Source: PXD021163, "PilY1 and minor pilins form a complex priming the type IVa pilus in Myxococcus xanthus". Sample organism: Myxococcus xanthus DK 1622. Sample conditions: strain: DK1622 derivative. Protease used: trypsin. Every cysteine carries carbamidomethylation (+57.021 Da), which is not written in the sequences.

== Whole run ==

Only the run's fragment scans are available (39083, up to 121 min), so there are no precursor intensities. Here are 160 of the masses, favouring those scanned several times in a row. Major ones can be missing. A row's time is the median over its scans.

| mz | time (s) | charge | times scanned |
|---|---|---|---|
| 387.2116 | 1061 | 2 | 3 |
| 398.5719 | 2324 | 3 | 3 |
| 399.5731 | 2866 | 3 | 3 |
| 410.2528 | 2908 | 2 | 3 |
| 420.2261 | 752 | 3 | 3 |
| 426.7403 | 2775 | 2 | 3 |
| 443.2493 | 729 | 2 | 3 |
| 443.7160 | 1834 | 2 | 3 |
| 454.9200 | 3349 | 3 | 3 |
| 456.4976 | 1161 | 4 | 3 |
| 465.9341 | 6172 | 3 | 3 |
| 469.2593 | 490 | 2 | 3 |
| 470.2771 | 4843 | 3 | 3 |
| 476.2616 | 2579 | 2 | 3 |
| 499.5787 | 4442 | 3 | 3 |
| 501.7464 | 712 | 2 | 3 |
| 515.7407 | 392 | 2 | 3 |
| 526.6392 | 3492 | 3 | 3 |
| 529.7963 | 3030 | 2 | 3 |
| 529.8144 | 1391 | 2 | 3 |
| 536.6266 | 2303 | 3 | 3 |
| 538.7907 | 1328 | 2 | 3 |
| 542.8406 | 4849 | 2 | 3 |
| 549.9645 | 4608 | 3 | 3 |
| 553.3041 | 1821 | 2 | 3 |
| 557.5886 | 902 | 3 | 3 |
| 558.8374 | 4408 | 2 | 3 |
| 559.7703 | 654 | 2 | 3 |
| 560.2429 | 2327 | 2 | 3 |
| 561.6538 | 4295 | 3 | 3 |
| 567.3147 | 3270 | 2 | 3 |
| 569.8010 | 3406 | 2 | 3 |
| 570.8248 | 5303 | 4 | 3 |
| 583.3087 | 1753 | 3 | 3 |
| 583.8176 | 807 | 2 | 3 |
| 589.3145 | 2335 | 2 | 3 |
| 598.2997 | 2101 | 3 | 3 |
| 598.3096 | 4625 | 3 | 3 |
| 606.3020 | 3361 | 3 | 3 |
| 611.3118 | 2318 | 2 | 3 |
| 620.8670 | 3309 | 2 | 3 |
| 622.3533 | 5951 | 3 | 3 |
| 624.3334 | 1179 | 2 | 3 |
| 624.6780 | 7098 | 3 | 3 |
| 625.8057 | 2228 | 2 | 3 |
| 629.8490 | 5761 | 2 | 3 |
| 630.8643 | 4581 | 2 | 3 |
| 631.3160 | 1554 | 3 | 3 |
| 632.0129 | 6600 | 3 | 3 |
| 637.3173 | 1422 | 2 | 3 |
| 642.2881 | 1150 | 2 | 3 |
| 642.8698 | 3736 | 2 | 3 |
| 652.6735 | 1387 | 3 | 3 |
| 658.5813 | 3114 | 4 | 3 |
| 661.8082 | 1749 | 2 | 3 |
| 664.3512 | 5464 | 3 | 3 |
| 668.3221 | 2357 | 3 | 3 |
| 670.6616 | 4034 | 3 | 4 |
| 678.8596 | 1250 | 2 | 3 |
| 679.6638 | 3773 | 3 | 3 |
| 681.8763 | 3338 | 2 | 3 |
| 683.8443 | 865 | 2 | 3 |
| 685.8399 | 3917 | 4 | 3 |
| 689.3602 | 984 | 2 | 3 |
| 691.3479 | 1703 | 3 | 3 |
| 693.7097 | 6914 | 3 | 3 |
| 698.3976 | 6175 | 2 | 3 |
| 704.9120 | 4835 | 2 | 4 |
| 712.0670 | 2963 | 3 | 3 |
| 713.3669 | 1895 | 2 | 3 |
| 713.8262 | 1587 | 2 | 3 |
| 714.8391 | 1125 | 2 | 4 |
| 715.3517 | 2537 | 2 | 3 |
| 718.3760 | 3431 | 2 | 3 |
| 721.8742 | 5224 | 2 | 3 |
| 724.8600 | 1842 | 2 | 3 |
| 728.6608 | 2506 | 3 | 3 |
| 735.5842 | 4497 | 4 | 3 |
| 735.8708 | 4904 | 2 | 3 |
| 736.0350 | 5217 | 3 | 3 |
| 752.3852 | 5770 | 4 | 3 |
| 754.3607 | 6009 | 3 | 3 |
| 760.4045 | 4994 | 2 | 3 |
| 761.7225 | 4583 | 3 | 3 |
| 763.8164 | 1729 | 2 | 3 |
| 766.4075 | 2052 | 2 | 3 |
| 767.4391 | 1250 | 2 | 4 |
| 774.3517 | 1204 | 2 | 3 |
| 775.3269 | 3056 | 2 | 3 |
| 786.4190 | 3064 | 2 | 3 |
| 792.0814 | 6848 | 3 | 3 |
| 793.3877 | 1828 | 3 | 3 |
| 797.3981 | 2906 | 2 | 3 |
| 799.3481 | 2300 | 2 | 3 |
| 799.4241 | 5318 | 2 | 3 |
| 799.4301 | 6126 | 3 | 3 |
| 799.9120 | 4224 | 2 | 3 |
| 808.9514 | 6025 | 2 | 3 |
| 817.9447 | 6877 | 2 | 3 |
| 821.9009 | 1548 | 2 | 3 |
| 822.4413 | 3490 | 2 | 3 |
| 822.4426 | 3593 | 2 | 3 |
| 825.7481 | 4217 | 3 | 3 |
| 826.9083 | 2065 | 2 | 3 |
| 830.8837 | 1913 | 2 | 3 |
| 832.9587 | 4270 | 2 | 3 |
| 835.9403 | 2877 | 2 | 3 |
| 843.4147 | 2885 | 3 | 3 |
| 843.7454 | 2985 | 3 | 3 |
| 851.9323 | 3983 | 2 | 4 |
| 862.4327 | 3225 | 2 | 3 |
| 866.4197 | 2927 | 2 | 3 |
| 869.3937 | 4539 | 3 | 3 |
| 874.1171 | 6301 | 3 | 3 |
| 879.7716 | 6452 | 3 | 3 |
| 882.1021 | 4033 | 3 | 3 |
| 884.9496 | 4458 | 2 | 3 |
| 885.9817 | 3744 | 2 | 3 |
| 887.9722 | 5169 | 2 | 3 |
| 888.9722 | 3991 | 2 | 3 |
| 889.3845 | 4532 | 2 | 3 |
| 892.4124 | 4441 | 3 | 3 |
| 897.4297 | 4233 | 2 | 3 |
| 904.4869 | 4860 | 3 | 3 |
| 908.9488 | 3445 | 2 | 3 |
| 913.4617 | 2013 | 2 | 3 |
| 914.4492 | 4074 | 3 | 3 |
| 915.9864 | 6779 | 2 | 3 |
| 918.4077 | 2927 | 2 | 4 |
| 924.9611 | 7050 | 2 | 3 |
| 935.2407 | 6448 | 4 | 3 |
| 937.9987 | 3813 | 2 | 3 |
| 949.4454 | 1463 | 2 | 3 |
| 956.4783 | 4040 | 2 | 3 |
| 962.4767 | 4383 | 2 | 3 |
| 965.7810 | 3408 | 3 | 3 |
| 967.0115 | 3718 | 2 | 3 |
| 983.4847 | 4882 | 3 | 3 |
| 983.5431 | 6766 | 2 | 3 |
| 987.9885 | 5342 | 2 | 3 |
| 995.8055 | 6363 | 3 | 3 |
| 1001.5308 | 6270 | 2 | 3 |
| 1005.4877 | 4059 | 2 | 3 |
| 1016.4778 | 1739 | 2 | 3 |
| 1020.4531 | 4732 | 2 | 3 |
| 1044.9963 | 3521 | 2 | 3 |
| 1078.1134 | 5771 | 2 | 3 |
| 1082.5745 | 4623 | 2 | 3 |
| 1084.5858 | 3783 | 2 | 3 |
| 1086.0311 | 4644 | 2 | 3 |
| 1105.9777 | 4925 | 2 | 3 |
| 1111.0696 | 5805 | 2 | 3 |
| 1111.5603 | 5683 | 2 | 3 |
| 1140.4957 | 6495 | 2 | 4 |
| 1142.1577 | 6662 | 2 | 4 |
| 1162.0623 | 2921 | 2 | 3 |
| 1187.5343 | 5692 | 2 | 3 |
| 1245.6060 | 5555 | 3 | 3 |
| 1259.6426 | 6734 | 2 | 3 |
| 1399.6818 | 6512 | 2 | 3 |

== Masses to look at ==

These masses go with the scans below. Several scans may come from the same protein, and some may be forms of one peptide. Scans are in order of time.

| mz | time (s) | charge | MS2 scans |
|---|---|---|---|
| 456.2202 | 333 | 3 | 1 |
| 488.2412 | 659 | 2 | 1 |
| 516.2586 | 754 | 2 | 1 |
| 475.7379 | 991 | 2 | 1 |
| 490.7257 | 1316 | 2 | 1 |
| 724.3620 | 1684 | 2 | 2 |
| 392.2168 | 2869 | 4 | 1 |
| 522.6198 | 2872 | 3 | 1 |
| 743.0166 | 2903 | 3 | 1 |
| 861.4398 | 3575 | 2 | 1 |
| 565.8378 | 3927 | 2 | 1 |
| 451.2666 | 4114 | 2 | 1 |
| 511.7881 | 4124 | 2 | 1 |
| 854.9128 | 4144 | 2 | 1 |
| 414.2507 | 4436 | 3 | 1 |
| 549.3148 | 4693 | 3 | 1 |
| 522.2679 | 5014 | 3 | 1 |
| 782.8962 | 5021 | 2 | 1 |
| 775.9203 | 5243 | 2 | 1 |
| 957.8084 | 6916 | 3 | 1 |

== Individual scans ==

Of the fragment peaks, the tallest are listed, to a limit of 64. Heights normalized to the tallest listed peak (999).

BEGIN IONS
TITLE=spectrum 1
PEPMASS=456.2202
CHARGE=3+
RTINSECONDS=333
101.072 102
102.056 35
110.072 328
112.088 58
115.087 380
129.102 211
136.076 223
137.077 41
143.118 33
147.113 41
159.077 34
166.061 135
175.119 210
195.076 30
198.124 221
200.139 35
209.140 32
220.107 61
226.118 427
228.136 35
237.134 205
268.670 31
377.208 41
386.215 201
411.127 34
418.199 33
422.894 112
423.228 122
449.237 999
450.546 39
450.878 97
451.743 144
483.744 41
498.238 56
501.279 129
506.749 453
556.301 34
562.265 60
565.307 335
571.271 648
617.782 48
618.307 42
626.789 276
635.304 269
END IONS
Candidate sequences: {"PQEN(deam)GSGGPRPGGR": "firm"}
Annotated peaks: 175.119 y1, 386.215 y4, 377.208 y8++, 449.237 y10++, 506.749 y11++, 571.271 y12++, 635.304 y13++, 226.118 b2, 498.238 y11-NH3++, 562.265 y12-H2O++, 626.789 y13-NH3++, 198.124 a2, 450.546 p-NH3+++, 101.072 Q immonium, 102.056 E immonium, 112.088 R-NH3 immonium

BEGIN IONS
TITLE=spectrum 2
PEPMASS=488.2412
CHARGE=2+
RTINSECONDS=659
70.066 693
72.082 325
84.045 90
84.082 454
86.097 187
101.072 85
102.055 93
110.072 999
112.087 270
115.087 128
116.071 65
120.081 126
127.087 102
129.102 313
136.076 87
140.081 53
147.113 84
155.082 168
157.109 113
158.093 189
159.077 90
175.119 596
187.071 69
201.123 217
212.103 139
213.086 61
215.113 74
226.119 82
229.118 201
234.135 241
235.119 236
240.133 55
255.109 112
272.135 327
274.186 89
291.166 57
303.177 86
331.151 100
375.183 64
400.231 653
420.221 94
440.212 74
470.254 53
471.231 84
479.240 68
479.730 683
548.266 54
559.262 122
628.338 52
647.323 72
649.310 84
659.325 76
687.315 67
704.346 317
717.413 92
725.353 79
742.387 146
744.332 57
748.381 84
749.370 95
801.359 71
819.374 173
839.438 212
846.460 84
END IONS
Candidate sequences: {"RDGPGGFGGR": "firm"}
Annotated peaks: 175.119 y1, 647.323 y7, 704.346 y8, 819.374 y9, 272.135 b2, 687.315 b7, 744.332 b8, 801.359 b9, 157.109 y1-H2O, 158.093 y1-NH3, 215.113 y2-NH3, 255.109 b2-NH3, 659.325 a7, 479.240 p-H2O++, 479.730 p-NH3++, 212.103 internal-GPG, 70.066 P immonium, 112.087 R-NH3 immonium, 120.081 F immonium

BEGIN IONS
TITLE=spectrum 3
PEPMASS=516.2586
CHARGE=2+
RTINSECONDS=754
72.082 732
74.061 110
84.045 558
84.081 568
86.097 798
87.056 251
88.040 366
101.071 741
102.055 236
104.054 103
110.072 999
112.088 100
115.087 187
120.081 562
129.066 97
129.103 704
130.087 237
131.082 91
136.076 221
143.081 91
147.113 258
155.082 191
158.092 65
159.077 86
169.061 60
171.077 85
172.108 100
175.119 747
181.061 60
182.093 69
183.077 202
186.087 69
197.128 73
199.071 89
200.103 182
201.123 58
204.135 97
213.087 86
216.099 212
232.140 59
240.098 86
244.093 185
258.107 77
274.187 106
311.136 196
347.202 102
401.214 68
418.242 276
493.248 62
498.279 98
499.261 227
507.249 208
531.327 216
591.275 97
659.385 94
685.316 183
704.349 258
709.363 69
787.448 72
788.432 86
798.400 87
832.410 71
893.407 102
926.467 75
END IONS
Candidate sequences: {"QAQLDEATR": "firm"}
Annotated peaks: 175.119 y1, 347.202 y3, 591.275 y5, 704.349 y6, 832.410 y7, 200.103 b2, 685.316 b6, 158.092 y1-NH3, 182.093 b2-H2O, 183.077 b2-NH3, 311.136 b3-NH3, 101.071 a1, 172.108 a2, 507.249 p-H2O++, 74.061 T immonium, 84.045 E-H2O immonium, 86.097 L/I immonium, 88.040 D immonium, 102.055 E immonium, 112.088 R-NH3 immonium

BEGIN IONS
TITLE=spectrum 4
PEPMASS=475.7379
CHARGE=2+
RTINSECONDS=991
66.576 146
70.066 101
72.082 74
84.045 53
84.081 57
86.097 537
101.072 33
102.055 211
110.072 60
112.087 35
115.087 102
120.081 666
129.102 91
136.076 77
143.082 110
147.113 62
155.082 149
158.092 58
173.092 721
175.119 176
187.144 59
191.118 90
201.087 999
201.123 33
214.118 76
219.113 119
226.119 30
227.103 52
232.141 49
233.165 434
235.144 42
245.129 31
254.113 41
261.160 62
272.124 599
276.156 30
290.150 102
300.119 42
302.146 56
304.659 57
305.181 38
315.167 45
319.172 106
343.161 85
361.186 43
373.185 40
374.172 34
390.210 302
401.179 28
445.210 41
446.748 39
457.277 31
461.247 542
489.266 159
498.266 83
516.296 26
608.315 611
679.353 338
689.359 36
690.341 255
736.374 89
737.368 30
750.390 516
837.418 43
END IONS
Candidate sequences: {"AEAAFAASGR": "firm"}
Annotated peaks: 175.119 y1, 232.141 y2, 319.172 y3, 390.210 y4, 461.247 y5, 608.315 y6, 304.659 y6++, 679.353 y7, 750.390 y8, 201.087 b2, 272.124 b3, 343.161 b4, 158.092 y1-NH3, 302.146 y3-NH3, 373.185 y4-NH3, 254.113 b3-H2O, 173.092 a2, 315.167 a4, 115.087 internal-AA-CO, 143.082 internal-AA, 191.118 internal-AF-CO, 219.113 internal-AF, 290.150 internal-AAF, 361.186 internal-AAFA, 84.045 E-H2O immonium, 102.055 E immonium, 112.087 R-NH3 immonium, 120.081 F immonium

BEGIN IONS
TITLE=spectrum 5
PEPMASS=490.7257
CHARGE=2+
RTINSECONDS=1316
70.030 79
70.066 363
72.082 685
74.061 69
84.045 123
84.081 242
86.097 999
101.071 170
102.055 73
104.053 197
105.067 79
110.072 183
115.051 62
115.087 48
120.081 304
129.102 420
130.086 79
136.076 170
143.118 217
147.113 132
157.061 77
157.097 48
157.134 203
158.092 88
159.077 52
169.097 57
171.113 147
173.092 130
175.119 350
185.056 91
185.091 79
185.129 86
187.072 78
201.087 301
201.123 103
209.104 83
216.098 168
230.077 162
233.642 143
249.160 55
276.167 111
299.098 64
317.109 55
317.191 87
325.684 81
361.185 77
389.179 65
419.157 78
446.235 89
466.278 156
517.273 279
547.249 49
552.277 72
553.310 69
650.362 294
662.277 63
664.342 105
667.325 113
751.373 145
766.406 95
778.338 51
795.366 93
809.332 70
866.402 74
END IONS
Candidate sequences: {"NN(deam)SFAEAAR": "good"}
Annotated peaks: 175.119 y1, 317.191 y3, 446.235 y4, 517.273 y5, 664.342 y6, 751.373 y7, 866.402 y8, 230.077 b2, 317.109 b3, 158.092 y1-NH3, 299.098 b3-H2O, 84.045 E-H2O immonium, 102.055 E immonium, 120.081 F immonium

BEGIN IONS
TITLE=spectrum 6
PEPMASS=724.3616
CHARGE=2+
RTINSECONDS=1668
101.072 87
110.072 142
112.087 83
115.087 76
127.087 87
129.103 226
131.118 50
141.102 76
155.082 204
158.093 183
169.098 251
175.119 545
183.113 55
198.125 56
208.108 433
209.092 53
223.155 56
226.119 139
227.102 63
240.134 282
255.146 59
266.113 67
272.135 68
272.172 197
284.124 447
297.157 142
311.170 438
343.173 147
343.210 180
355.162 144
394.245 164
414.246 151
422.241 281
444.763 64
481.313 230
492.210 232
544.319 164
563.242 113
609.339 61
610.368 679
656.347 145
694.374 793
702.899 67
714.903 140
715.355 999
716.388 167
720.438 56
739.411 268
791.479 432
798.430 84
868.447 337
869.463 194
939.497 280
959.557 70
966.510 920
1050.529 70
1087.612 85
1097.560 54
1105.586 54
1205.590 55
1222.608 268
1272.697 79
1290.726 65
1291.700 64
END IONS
Candidate sequences: {"QPGPEAEEPVAAPR": "firm"}
Annotated peaks: 175.119 y1, 272.172 y2, 343.210 y3, 414.246 y4, 610.368 y6, 739.411 y7, 868.447 y8, 939.497 y9, 1222.608 y12, 226.119 b2, 158.093 y1-NH3, 1050.529 y10-H2O, 1205.590 y12-NH3, 208.108 b2-H2O, 209.092 b2-NH3, 266.113 b3-NH3, 492.210 b5-NH3, 563.242 b6-NH3, 101.072 a1, 198.125 a2, 255.146 a3, 715.355 p-H2O++, 127.087 internal-PG-CO, 141.102 internal-AP-CO, 155.082 internal-PG, 169.098 internal-AP, 227.102 internal-PE, 240.134 internal-AAP, 284.124 internal-GPE, 355.162 internal-GPEA, 112.087 R-NH3 immonium

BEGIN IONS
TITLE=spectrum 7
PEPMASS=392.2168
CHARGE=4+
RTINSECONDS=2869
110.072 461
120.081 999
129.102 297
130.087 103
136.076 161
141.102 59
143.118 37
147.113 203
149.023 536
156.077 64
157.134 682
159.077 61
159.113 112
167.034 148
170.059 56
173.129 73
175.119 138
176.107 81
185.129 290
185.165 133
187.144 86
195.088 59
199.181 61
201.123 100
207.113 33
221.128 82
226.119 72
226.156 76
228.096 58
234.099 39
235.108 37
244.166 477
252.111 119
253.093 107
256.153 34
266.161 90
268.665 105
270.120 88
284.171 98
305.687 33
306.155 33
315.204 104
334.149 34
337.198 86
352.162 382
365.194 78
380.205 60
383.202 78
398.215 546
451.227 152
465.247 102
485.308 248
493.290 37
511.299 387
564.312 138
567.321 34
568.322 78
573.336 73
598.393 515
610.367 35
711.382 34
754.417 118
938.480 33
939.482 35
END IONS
Candidate sequences: {"VDHVLFTGSVLGGHK": "firm"}
Annotated peaks: 147.113 y1, 284.171 y2, 398.215 y4, 511.299 y5, 256.153 y5++, 610.367 y6, 305.687 y6++, 754.417 y8, 352.162 b3, 451.227 b4, 226.119 b4++, 564.312 b5, 711.382 b6, 129.102 y1-H2O, 130.087 y1-NH3, 266.161 y2-H2O, 380.205 y4-H2O, 334.149 b3-H2O, 938.480 b9-H2O, 252.111 internal-GGH, 365.194 internal-LGGH, 465.247 internal-DHVL, 110.072 H immonium, 120.081 F immonium, 939.482 b9-H2O 13C

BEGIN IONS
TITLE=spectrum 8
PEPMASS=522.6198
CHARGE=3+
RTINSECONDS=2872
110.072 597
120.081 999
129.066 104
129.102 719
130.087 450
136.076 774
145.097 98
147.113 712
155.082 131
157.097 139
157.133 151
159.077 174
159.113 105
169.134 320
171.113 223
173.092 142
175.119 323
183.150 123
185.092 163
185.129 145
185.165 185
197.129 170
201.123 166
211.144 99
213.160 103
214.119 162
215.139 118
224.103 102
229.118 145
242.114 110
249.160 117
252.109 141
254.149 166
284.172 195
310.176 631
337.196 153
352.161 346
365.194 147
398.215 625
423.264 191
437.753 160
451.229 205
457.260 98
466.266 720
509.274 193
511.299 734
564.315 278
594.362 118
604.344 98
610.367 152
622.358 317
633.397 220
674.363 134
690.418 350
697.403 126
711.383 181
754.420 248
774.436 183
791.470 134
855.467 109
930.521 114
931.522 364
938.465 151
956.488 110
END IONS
The same neutral mass as scan 7, at another charge and at about the same time. Shared peaks include that scan's b5, b6, y1, y2, y4, y5, y6 and y8.
Candidate sequences: {"VDHVLFTGSVLGGHK": "firm"}
Annotated peaks: 147.113 y1, 284.172 y2, 398.215 y4, 511.299 y5, 610.367 y6, 697.403 y7, 754.420 y8, 855.467 y9, 352.161 b3, 451.229 b4, 564.315 b5, 711.383 b6, 956.488 b9, 129.102 y1-H2O, 130.087 y1-NH3, 938.465 b9-H2O, 252.109 internal-GGH, 365.194 internal-LGGH, 110.072 H immonium, 120.081 F immonium

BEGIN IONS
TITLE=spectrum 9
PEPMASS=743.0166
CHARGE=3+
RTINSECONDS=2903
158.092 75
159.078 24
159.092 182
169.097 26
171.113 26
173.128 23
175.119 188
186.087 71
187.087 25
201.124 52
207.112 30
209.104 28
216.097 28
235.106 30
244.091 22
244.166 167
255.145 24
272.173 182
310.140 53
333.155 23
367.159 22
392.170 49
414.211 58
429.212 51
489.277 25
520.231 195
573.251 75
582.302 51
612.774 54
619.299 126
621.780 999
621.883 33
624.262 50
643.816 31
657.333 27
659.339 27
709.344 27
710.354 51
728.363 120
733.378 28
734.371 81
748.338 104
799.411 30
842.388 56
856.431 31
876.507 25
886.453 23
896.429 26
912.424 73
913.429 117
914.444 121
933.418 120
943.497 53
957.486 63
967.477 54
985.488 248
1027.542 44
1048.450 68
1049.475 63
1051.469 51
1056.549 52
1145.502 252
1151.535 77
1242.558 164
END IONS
Candidate sequences: {"LYHSVGAWAPPDGQEVGAGCR": "firm"}
Annotated peaks: 175.119 y1, 392.170 y3, 520.231 y5, 619.299 y6, 748.338 y7, 933.418 y9, 1048.450 y10, 1145.502 y11, 573.251 y11++, 1242.558 y12, 621.780 y12++, 414.211 b3, 657.333 b6, 728.363 b7, 914.444 b8, 985.488 b9, 158.092 y1-NH3, 612.774 y12-H2O++, 582.302 b5-H2O, 710.354 b7-H2O, 896.429 b8-H2O, 967.477 b9-H2O, 886.453 a8, 169.097 internal-AP, 186.087 internal-GQ, 310.140 internal-PPD, 367.159 internal-PPDG, 624.262 internal-PPDGQE, 159.092 W immonium

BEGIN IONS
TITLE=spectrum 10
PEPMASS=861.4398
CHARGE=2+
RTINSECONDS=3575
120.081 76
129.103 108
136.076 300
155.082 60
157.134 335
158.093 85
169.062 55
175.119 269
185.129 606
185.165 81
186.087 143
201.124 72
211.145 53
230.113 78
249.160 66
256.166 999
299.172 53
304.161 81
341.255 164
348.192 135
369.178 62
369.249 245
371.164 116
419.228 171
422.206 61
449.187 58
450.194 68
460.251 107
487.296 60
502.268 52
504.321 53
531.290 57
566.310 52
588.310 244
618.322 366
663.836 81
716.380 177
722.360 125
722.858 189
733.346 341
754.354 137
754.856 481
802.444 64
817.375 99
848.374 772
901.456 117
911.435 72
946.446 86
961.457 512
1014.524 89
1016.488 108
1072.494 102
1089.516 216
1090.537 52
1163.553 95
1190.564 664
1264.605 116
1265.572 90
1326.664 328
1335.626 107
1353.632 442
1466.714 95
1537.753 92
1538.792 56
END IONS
Candidate sequences: {"AIALYTQLN(deam)DSAGVER": "firm"}
Annotated peaks: 175.119 y1, 304.161 y2, 460.251 y4, 531.290 y5, 618.322 y6, 733.346 y7, 848.374 y8, 961.457 y9, 1089.516 y10, 1190.564 y11, 1353.632 y12, 1466.714 y13, 1537.753 y14, 185.129 b2, 256.166 b3, 369.249 b4, 158.093 y1-NH3, 1072.494 y10-NH3, 1335.626 y12-H2O, 157.134 a2, 341.255 a4, 230.113 internal-TQ, 348.192 internal-ALY, 136.076 Y immonium

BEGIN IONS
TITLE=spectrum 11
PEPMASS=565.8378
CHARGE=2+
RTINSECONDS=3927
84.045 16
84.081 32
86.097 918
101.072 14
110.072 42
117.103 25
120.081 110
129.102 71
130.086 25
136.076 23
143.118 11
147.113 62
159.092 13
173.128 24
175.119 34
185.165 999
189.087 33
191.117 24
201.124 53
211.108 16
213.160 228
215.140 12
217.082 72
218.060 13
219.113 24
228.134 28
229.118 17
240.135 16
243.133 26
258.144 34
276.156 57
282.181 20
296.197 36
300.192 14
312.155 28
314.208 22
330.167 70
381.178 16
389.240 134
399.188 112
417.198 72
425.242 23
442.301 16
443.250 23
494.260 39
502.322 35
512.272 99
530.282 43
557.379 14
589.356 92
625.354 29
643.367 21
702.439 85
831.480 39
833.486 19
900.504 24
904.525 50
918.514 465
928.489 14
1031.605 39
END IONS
Candidate sequences: {"VISELSILEK": "firm"}
Annotated peaks: 147.113 y1, 276.156 y2, 389.240 y3, 502.322 y4, 589.356 y5, 702.439 y6, 831.480 y7, 918.514 y8, 1031.605 y9, 213.160 b2, 300.192 b3, 129.102 y1-H2O, 130.086 y1-NH3, 258.144 y2-H2O, 900.504 y8-H2O, 282.181 b3-H2O, 185.165 a2, 173.128 internal-IS-CO, 189.087 internal-SE-CO, 201.124 internal-IS, 215.140 internal-EL-CO, 217.082 internal-SE, 243.133 internal-EL, 296.197 internal-LSI-H2O, 312.155 internal-ISE-H2O, 314.208 internal-LSI, 330.167 internal-ISE, 417.198 internal-SELS, 443.250 internal-ISEL, 84.045 E-H2O immonium, 84.081 K-NH3 immonium, 86.097 L/I immonium

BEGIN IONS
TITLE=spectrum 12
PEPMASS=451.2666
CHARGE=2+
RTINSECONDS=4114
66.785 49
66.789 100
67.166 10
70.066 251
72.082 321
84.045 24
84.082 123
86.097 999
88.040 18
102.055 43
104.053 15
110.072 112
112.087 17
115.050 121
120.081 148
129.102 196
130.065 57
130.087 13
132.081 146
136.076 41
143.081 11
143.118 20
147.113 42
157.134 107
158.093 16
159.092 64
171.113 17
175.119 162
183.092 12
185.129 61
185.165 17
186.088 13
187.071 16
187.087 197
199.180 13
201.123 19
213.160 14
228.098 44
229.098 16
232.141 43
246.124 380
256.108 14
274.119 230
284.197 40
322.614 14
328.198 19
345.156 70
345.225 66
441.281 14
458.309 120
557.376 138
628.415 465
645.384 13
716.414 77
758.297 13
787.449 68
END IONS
Candidate sequences: {"SWAVLLGR": "firm"}
Annotated peaks: 175.119 y1, 232.141 y2, 345.225 y3, 458.309 y4, 557.376 y5, 628.415 y6, 274.119 b2, 345.156 b3, 158.093 y1-NH3, 328.198 y3-NH3, 441.281 y4-NH3, 256.108 b2-H2O, 246.124 a2, 143.118 internal-AV-CO, 171.113 internal-AV, 185.165 internal-VL-CO, 213.160 internal-VL, 284.197 internal-AVL, 72.082 V immonium, 86.097 L/I immonium, 112.087 R-NH3 immonium, 159.092 W immonium

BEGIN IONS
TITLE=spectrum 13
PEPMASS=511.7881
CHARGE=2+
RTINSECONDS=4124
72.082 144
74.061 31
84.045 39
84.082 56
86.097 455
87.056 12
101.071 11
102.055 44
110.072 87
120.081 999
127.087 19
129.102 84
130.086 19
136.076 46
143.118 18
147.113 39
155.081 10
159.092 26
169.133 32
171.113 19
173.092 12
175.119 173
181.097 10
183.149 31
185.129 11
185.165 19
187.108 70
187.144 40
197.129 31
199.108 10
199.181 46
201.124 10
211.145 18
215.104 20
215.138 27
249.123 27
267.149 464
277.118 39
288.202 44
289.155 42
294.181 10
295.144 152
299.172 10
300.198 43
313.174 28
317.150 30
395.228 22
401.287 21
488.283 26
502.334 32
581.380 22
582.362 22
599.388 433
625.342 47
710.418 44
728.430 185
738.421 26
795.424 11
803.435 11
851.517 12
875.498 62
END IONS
Candidate sequences: {"FFEPTLLR": "firm"}
Annotated peaks: 175.119 y1, 288.202 y2, 401.287 y3, 502.334 y4, 599.388 y5, 300.198 y5++, 728.430 y6, 875.498 y7, 295.144 b2, 581.380 y5-H2O, 582.362 y5-NH3, 710.418 y6-H2O, 267.149 a2, 171.113 internal-PT-CO, 181.097 internal-PT-H2O, 187.144 internal-TL-CO, 197.129 internal-TL-H2O, 199.108 internal-PT, 215.138 internal-TL, 249.123 internal-FE-CO, 277.118 internal-FE, 74.061 T immonium, 84.045 E-H2O immonium, 86.097 L/I immonium, 102.055 E immonium, 120.081 F immonium

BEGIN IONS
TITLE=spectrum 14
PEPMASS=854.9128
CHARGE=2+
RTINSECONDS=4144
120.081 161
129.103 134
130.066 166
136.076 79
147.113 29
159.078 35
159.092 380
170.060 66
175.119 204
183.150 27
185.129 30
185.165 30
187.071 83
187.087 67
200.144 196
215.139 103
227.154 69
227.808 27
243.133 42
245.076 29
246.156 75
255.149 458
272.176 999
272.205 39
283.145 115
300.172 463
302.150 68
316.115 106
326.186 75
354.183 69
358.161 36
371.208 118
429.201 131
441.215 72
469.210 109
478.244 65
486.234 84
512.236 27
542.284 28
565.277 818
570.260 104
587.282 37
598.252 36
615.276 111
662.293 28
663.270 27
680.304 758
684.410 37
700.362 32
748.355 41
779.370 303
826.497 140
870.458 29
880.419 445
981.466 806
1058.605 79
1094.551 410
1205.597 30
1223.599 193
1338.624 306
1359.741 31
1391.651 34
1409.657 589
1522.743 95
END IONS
Candidate sequences: none found

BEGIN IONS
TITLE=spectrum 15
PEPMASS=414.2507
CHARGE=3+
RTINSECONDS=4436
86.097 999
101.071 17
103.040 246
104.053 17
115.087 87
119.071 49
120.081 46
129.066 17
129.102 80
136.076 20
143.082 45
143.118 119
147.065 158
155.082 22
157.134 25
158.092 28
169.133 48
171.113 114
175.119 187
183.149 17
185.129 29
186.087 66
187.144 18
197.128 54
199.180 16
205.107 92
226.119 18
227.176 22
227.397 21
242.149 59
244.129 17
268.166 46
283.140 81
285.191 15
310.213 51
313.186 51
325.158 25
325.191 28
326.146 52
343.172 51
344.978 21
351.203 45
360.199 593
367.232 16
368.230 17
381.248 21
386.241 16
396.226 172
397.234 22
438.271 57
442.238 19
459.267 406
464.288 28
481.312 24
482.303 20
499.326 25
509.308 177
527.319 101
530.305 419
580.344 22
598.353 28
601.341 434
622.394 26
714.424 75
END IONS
Candidate sequences: {"LGAATLLAAVGQR": "firm"}
Annotated peaks: 175.119 y1, 360.199 y3, 459.267 y4, 530.305 y5, 601.341 y6, 714.424 y7, 171.113 b2, 242.149 b3, 313.186 b4, 527.319 b6, 158.092 y1-NH3, 343.172 y3-NH3, 442.238 y4-NH3, 396.226 b5-H2O, 509.308 b6-H2O, 622.394 b7-H2O, 143.118 a2, 285.191 a4, 499.326 a6, 115.087 internal-AA-CO, 129.066 internal-GA, 143.082 internal-AA, 157.134 internal-LA-CO, 185.129 internal-LA, 186.087 internal-GQ, 199.180 internal-LL-CO, 226.119 internal-AAT-H2O, 227.176 internal-LL, 244.129 internal-AAT, 86.097 L/I immonium, 101.071 Q immonium

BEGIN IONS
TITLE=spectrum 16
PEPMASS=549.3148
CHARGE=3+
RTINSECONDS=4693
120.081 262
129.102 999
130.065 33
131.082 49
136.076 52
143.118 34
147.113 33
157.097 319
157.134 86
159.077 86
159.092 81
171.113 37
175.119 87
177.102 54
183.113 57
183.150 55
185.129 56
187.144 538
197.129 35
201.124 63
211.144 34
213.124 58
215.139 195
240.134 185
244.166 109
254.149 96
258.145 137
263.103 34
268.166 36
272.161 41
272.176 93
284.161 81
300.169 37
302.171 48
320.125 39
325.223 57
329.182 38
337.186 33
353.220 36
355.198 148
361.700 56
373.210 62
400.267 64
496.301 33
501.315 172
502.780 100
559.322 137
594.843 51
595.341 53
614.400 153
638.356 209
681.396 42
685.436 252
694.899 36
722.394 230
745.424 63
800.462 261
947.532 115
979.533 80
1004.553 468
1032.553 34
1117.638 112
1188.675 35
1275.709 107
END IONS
Candidate sequences: {"GVTLSALGFDALTRPK": "firm"}
Annotated peaks: 147.113 y1, 244.166 y2, 400.267 y3, 501.315 y4, 614.400 y5, 685.436 y6, 800.462 y7, 947.532 y8, 1004.553 y9, 502.780 y9++, 1117.638 y10, 559.322 y10++, 1188.675 y11, 594.843 y11++, 1275.709 y12, 638.356 y12++, 694.899 y13++, 745.424 y14++, 157.097 b2, 258.145 b3, 240.134 b3-H2O, 353.220 b4-H2O, 681.396 b8-H2O, 129.102 a2, 131.082 internal-SA-CO, 143.118 internal-LG-CO, 157.134 internal-AL-CO, 159.077 internal-SA, 171.113 internal-LG, 183.113 internal-VT-H2O, 185.129 internal-AL, 187.144 internal-TL-CO, 197.129 internal-TL-H2O, 201.124 internal-VT, 215.139 internal-TL, 254.149 internal-LSA-H2O, 263.103 internal-FD, 272.161 internal-LSA, 284.161 internal-TLS-H2O, 302.171 internal-TLS, 320.125 internal-GFD, 329.182 internal-SALG, 373.210 internal-TLSA, 120.081 F immonium, 595.341 y11++ 13C

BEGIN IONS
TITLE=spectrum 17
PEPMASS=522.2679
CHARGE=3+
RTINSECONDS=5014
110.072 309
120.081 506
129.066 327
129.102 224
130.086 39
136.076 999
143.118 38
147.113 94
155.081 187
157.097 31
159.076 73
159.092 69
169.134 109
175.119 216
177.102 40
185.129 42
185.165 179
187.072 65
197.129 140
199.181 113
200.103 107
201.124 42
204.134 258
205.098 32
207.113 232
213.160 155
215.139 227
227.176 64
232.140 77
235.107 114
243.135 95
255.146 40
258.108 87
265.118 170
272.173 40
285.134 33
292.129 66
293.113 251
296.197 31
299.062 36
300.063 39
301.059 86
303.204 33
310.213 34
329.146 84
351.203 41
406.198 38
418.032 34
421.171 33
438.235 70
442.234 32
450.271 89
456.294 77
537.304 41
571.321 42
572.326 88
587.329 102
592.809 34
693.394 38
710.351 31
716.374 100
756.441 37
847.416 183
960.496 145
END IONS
Candidate sequences: {"AGAYELLMEHFVGK": "firm"}
Annotated peaks: 147.113 y1, 204.134 y2, 303.204 y3, 450.271 y4, 587.329 y5, 716.374 y6, 847.416 y7, 960.496 y8, 129.066 b2, 200.103 b3, 129.102 y1-H2O, 130.086 y1-NH3, 592.809 y10-H2O++, 710.351 y12-NH3++, 157.097 internal-VG, 199.181 internal-LL-CO, 207.113 internal-AY-CO, 215.139 internal-EL-CO, 227.176 internal-LL, 235.107 internal-AY, 243.135 internal-EL, 265.118 internal-YE-CO, 285.134 internal-HF, 292.129 internal-GAY, 293.113 internal-YE, 406.198 internal-YEL, 421.171 internal-GAYE, 110.072 H immonium, 120.081 F immonium, 136.076 Y immonium

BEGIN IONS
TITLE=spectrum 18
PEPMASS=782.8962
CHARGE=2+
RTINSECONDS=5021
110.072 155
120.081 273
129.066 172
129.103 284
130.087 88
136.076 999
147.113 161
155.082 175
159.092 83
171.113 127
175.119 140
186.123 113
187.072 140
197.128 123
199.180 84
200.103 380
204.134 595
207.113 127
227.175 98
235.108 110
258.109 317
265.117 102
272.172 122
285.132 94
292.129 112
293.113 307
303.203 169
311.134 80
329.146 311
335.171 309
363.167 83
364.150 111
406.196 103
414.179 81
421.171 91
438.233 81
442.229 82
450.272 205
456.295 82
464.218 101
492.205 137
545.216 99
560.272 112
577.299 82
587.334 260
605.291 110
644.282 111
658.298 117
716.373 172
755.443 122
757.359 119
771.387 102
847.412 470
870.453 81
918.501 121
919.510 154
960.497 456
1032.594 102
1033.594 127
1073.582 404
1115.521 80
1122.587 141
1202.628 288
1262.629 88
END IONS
The same neutral mass as scan 17, in a different charge state and at about the same time. Shared peaks include scan 17's y1, y2, y3, y4, y5, y6, y7 and y8.
Candidate sequences: {"AGAYELLMEHFVGK": "firm"}
Annotated peaks: 147.113 y1, 204.134 y2, 303.203 y3, 450.272 y4, 587.334 y5, 716.373 y6, 847.412 y7, 960.497 y8, 1073.582 y9, 1202.628 y10, 129.066 b2, 200.103 b3, 363.167 b4, 492.205 b5, 605.291 b6, 1115.521 b10, 129.103 y1-H2O, 130.087 y1-NH3, 186.123 y2-H2O, 335.171 a4, 464.218 a5, 577.299 a6, 199.180 internal-LL-CO, 207.113 internal-AY-CO, 227.175 internal-LL, 235.108 internal-AY, 265.117 internal-YE-CO, 285.132 internal-HF, 292.129 internal-GAY, 293.113 internal-YE, 364.150 internal-AYE, 406.196 internal-YEL, 414.179 internal-EHF, 421.171 internal-GAYE, 545.216 internal-MEHF, 110.072 H immonium, 120.081 F immonium, 136.076 Y immonium

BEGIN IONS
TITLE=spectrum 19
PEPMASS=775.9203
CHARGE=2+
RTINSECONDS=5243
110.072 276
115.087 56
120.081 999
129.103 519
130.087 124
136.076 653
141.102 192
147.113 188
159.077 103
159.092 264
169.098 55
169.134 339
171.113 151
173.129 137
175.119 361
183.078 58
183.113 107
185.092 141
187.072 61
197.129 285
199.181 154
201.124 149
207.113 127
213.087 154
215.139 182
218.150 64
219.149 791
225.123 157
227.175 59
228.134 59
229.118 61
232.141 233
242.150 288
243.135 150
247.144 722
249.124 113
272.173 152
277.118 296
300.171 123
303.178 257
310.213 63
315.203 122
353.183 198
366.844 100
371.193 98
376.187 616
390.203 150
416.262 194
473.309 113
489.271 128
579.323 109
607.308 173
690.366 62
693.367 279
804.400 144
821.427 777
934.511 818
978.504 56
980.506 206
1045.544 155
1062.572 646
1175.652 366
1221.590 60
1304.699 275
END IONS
Candidate sequences: {"VFELQIQNYLAGR": "firm"}
Annotated peaks: 175.119 y1, 232.141 y2, 303.178 y3, 416.262 y4, 579.323 y5, 693.367 y6, 821.427 y7, 934.511 y8, 1062.572 y9, 1175.652 y10, 1304.699 y11, 247.144 b2, 376.187 b3, 489.271 b4, 804.400 y7-NH3, 1045.544 y9-NH3, 219.149 a2, 215.139 internal-EL-CO, 225.123 internal-EL-H2O, 242.150 internal-LQ, 243.135 internal-EL, 249.124 internal-FE-CO, 277.118 internal-FE, 353.183 internal-ELQ-H2O, 371.193 internal-ELQ, 390.203 internal-FEL, 120.081 F immonium, 136.076 Y immonium

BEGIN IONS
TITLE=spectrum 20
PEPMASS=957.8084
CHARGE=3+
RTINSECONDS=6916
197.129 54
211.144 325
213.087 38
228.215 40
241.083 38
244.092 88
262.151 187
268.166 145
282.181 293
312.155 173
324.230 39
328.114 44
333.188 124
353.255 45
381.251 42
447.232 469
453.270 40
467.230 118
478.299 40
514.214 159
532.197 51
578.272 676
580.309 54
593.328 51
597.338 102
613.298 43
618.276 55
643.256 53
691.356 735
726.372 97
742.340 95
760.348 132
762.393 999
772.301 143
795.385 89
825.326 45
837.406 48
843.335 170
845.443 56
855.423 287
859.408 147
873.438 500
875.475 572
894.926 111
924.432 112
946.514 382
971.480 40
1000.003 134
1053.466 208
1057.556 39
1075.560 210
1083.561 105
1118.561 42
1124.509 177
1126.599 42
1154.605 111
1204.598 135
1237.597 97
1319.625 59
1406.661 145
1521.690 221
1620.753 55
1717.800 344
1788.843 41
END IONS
Candidate sequences: {"EESFGPLLPIAPVDSDEEALALMNASR": "firm"}
Annotated peaks: 262.151 y2, 333.188 y3, 447.232 y4, 578.272 y5, 691.356 y6, 762.393 y7, 875.475 y8, 946.514 y9, 1075.560 y10, 1204.598 y11, 1319.625 y12, 1406.661 y13, 1521.690 y14, 1620.753 y15, 1717.800 y16, 859.408 y16++, 1788.843 y17, 894.926 y17++, 1000.003 y19++, 760.348 b7, 873.438 b8, 1154.605 b11, 1057.556 y10-H2O, 241.083 b2-H2O, 328.114 b3-H2O, 742.340 b7-H2O, 855.423 b8-H2O, 845.443 a8, 197.129 internal-PV, 211.144 internal-PL, 268.166 internal-GPL, 282.181 internal-PIA, 312.155 internal-PVD, 324.230 internal-PLL, 381.251 internal-GPLL, 514.214 internal-PVDSD, 593.328 internal-PIAPVD, 643.256 internal-PVDSDE

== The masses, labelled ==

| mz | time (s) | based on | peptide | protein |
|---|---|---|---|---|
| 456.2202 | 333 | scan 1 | PQEN(deam)GSGGPRPGGR | DEAD/DEAH box helicase (Q1D2V0) |
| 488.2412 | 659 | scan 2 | RDGPGGFGGR | DEAD/DEAH box helicase (Q1D2V0) |
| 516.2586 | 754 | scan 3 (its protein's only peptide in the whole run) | QAQLDEATR | histidine kinase (Q1D4I6) (rests on one peptide) |
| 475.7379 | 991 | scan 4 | AEAAFAASGR | DEAD/DEAH box helicase (Q1D2V0) |
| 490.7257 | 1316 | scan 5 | NN(deam)SFAEAAR | DEAD/DEAH box helicase (Q1D2V0) |
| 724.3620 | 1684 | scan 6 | QPGPEAEEPVAAPR | DEAD/DEAH box helicase (Q1D2V0) |
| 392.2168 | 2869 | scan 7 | VDHVLFTGSVLGGHK | Aldehyde dehydrogenase family protein (Q1D9X7) |
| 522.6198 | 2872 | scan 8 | VDHVLFTGSVLGGHK | Aldehyde dehydrogenase family protein (Q1D9X7) |
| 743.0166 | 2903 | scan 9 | LYHSVGAWAPPDGQEVGAGCR | JAB domain-containing protein (Q1DAC2) |
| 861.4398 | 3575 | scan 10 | AIALYTQLN(deam)DSAGVER | DEAD/DEAH box helicase (Q1D2V0) |
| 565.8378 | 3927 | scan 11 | VISELSILEK | DEAD/DEAH box helicase (Q1D2V0) |
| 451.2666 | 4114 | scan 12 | SWAVLLGR | JAB domain-containing protein (Q1DAC2) |
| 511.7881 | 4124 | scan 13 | FFEPTLLR | Aldehyde dehydrogenase family protein (Q1D9X7) |
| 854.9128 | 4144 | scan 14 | unknown | - |
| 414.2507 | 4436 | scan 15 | LGAATLLAAVGQR | DEAD/DEAH box helicase (Q1D2V0) |
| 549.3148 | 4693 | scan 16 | GVTLSALGFDALTRPK | Aldehyde dehydrogenase family protein (Q1D9X7) |
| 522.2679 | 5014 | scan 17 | AGAYELLMEHFVGK | DEAD/DEAH box helicase (Q1D2V0) |
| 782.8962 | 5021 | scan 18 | AGAYELLMEHFVGK | DEAD/DEAH box helicase (Q1D2V0) |
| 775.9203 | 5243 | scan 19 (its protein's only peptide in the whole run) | VFELQIQNYLAGR | Polyphosphate kinase-2-related domain-containing protein (Q1D903) (rests on one peptide) |
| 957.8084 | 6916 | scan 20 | EESFGPLLPIAPVDSDEEALALMNASR | Aldehyde dehydrogenase family protein (Q1D9X7) |

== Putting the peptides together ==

- Scans 1, 2, 4, 5, 6, 10, 11, 15, 17 and 18: 9 peptides of DEAD/DEAH box helicase (MXAN_4864, Q1D2V0). These scans cover residues 2-15, 28-37, 69-78, 221-244, 334-342, 385-398, 461-473 and 573-588 of its 626 residues.
- Scans 7, 8, 13, 16 and 20: 4 peptides of Aldehyde dehydrogenase family protein (MXAN_2326, Q1D9X7). These scans cover residues 203-217, 346-353, 364-390 and 440-455 of its 463 residues.
- Scans 9 and 12: 2 peptides of JAB domain-containing protein (MXAN_2178, Q1DAC2). These scans cover residues 35-42 and 165-185 of its 196 residues.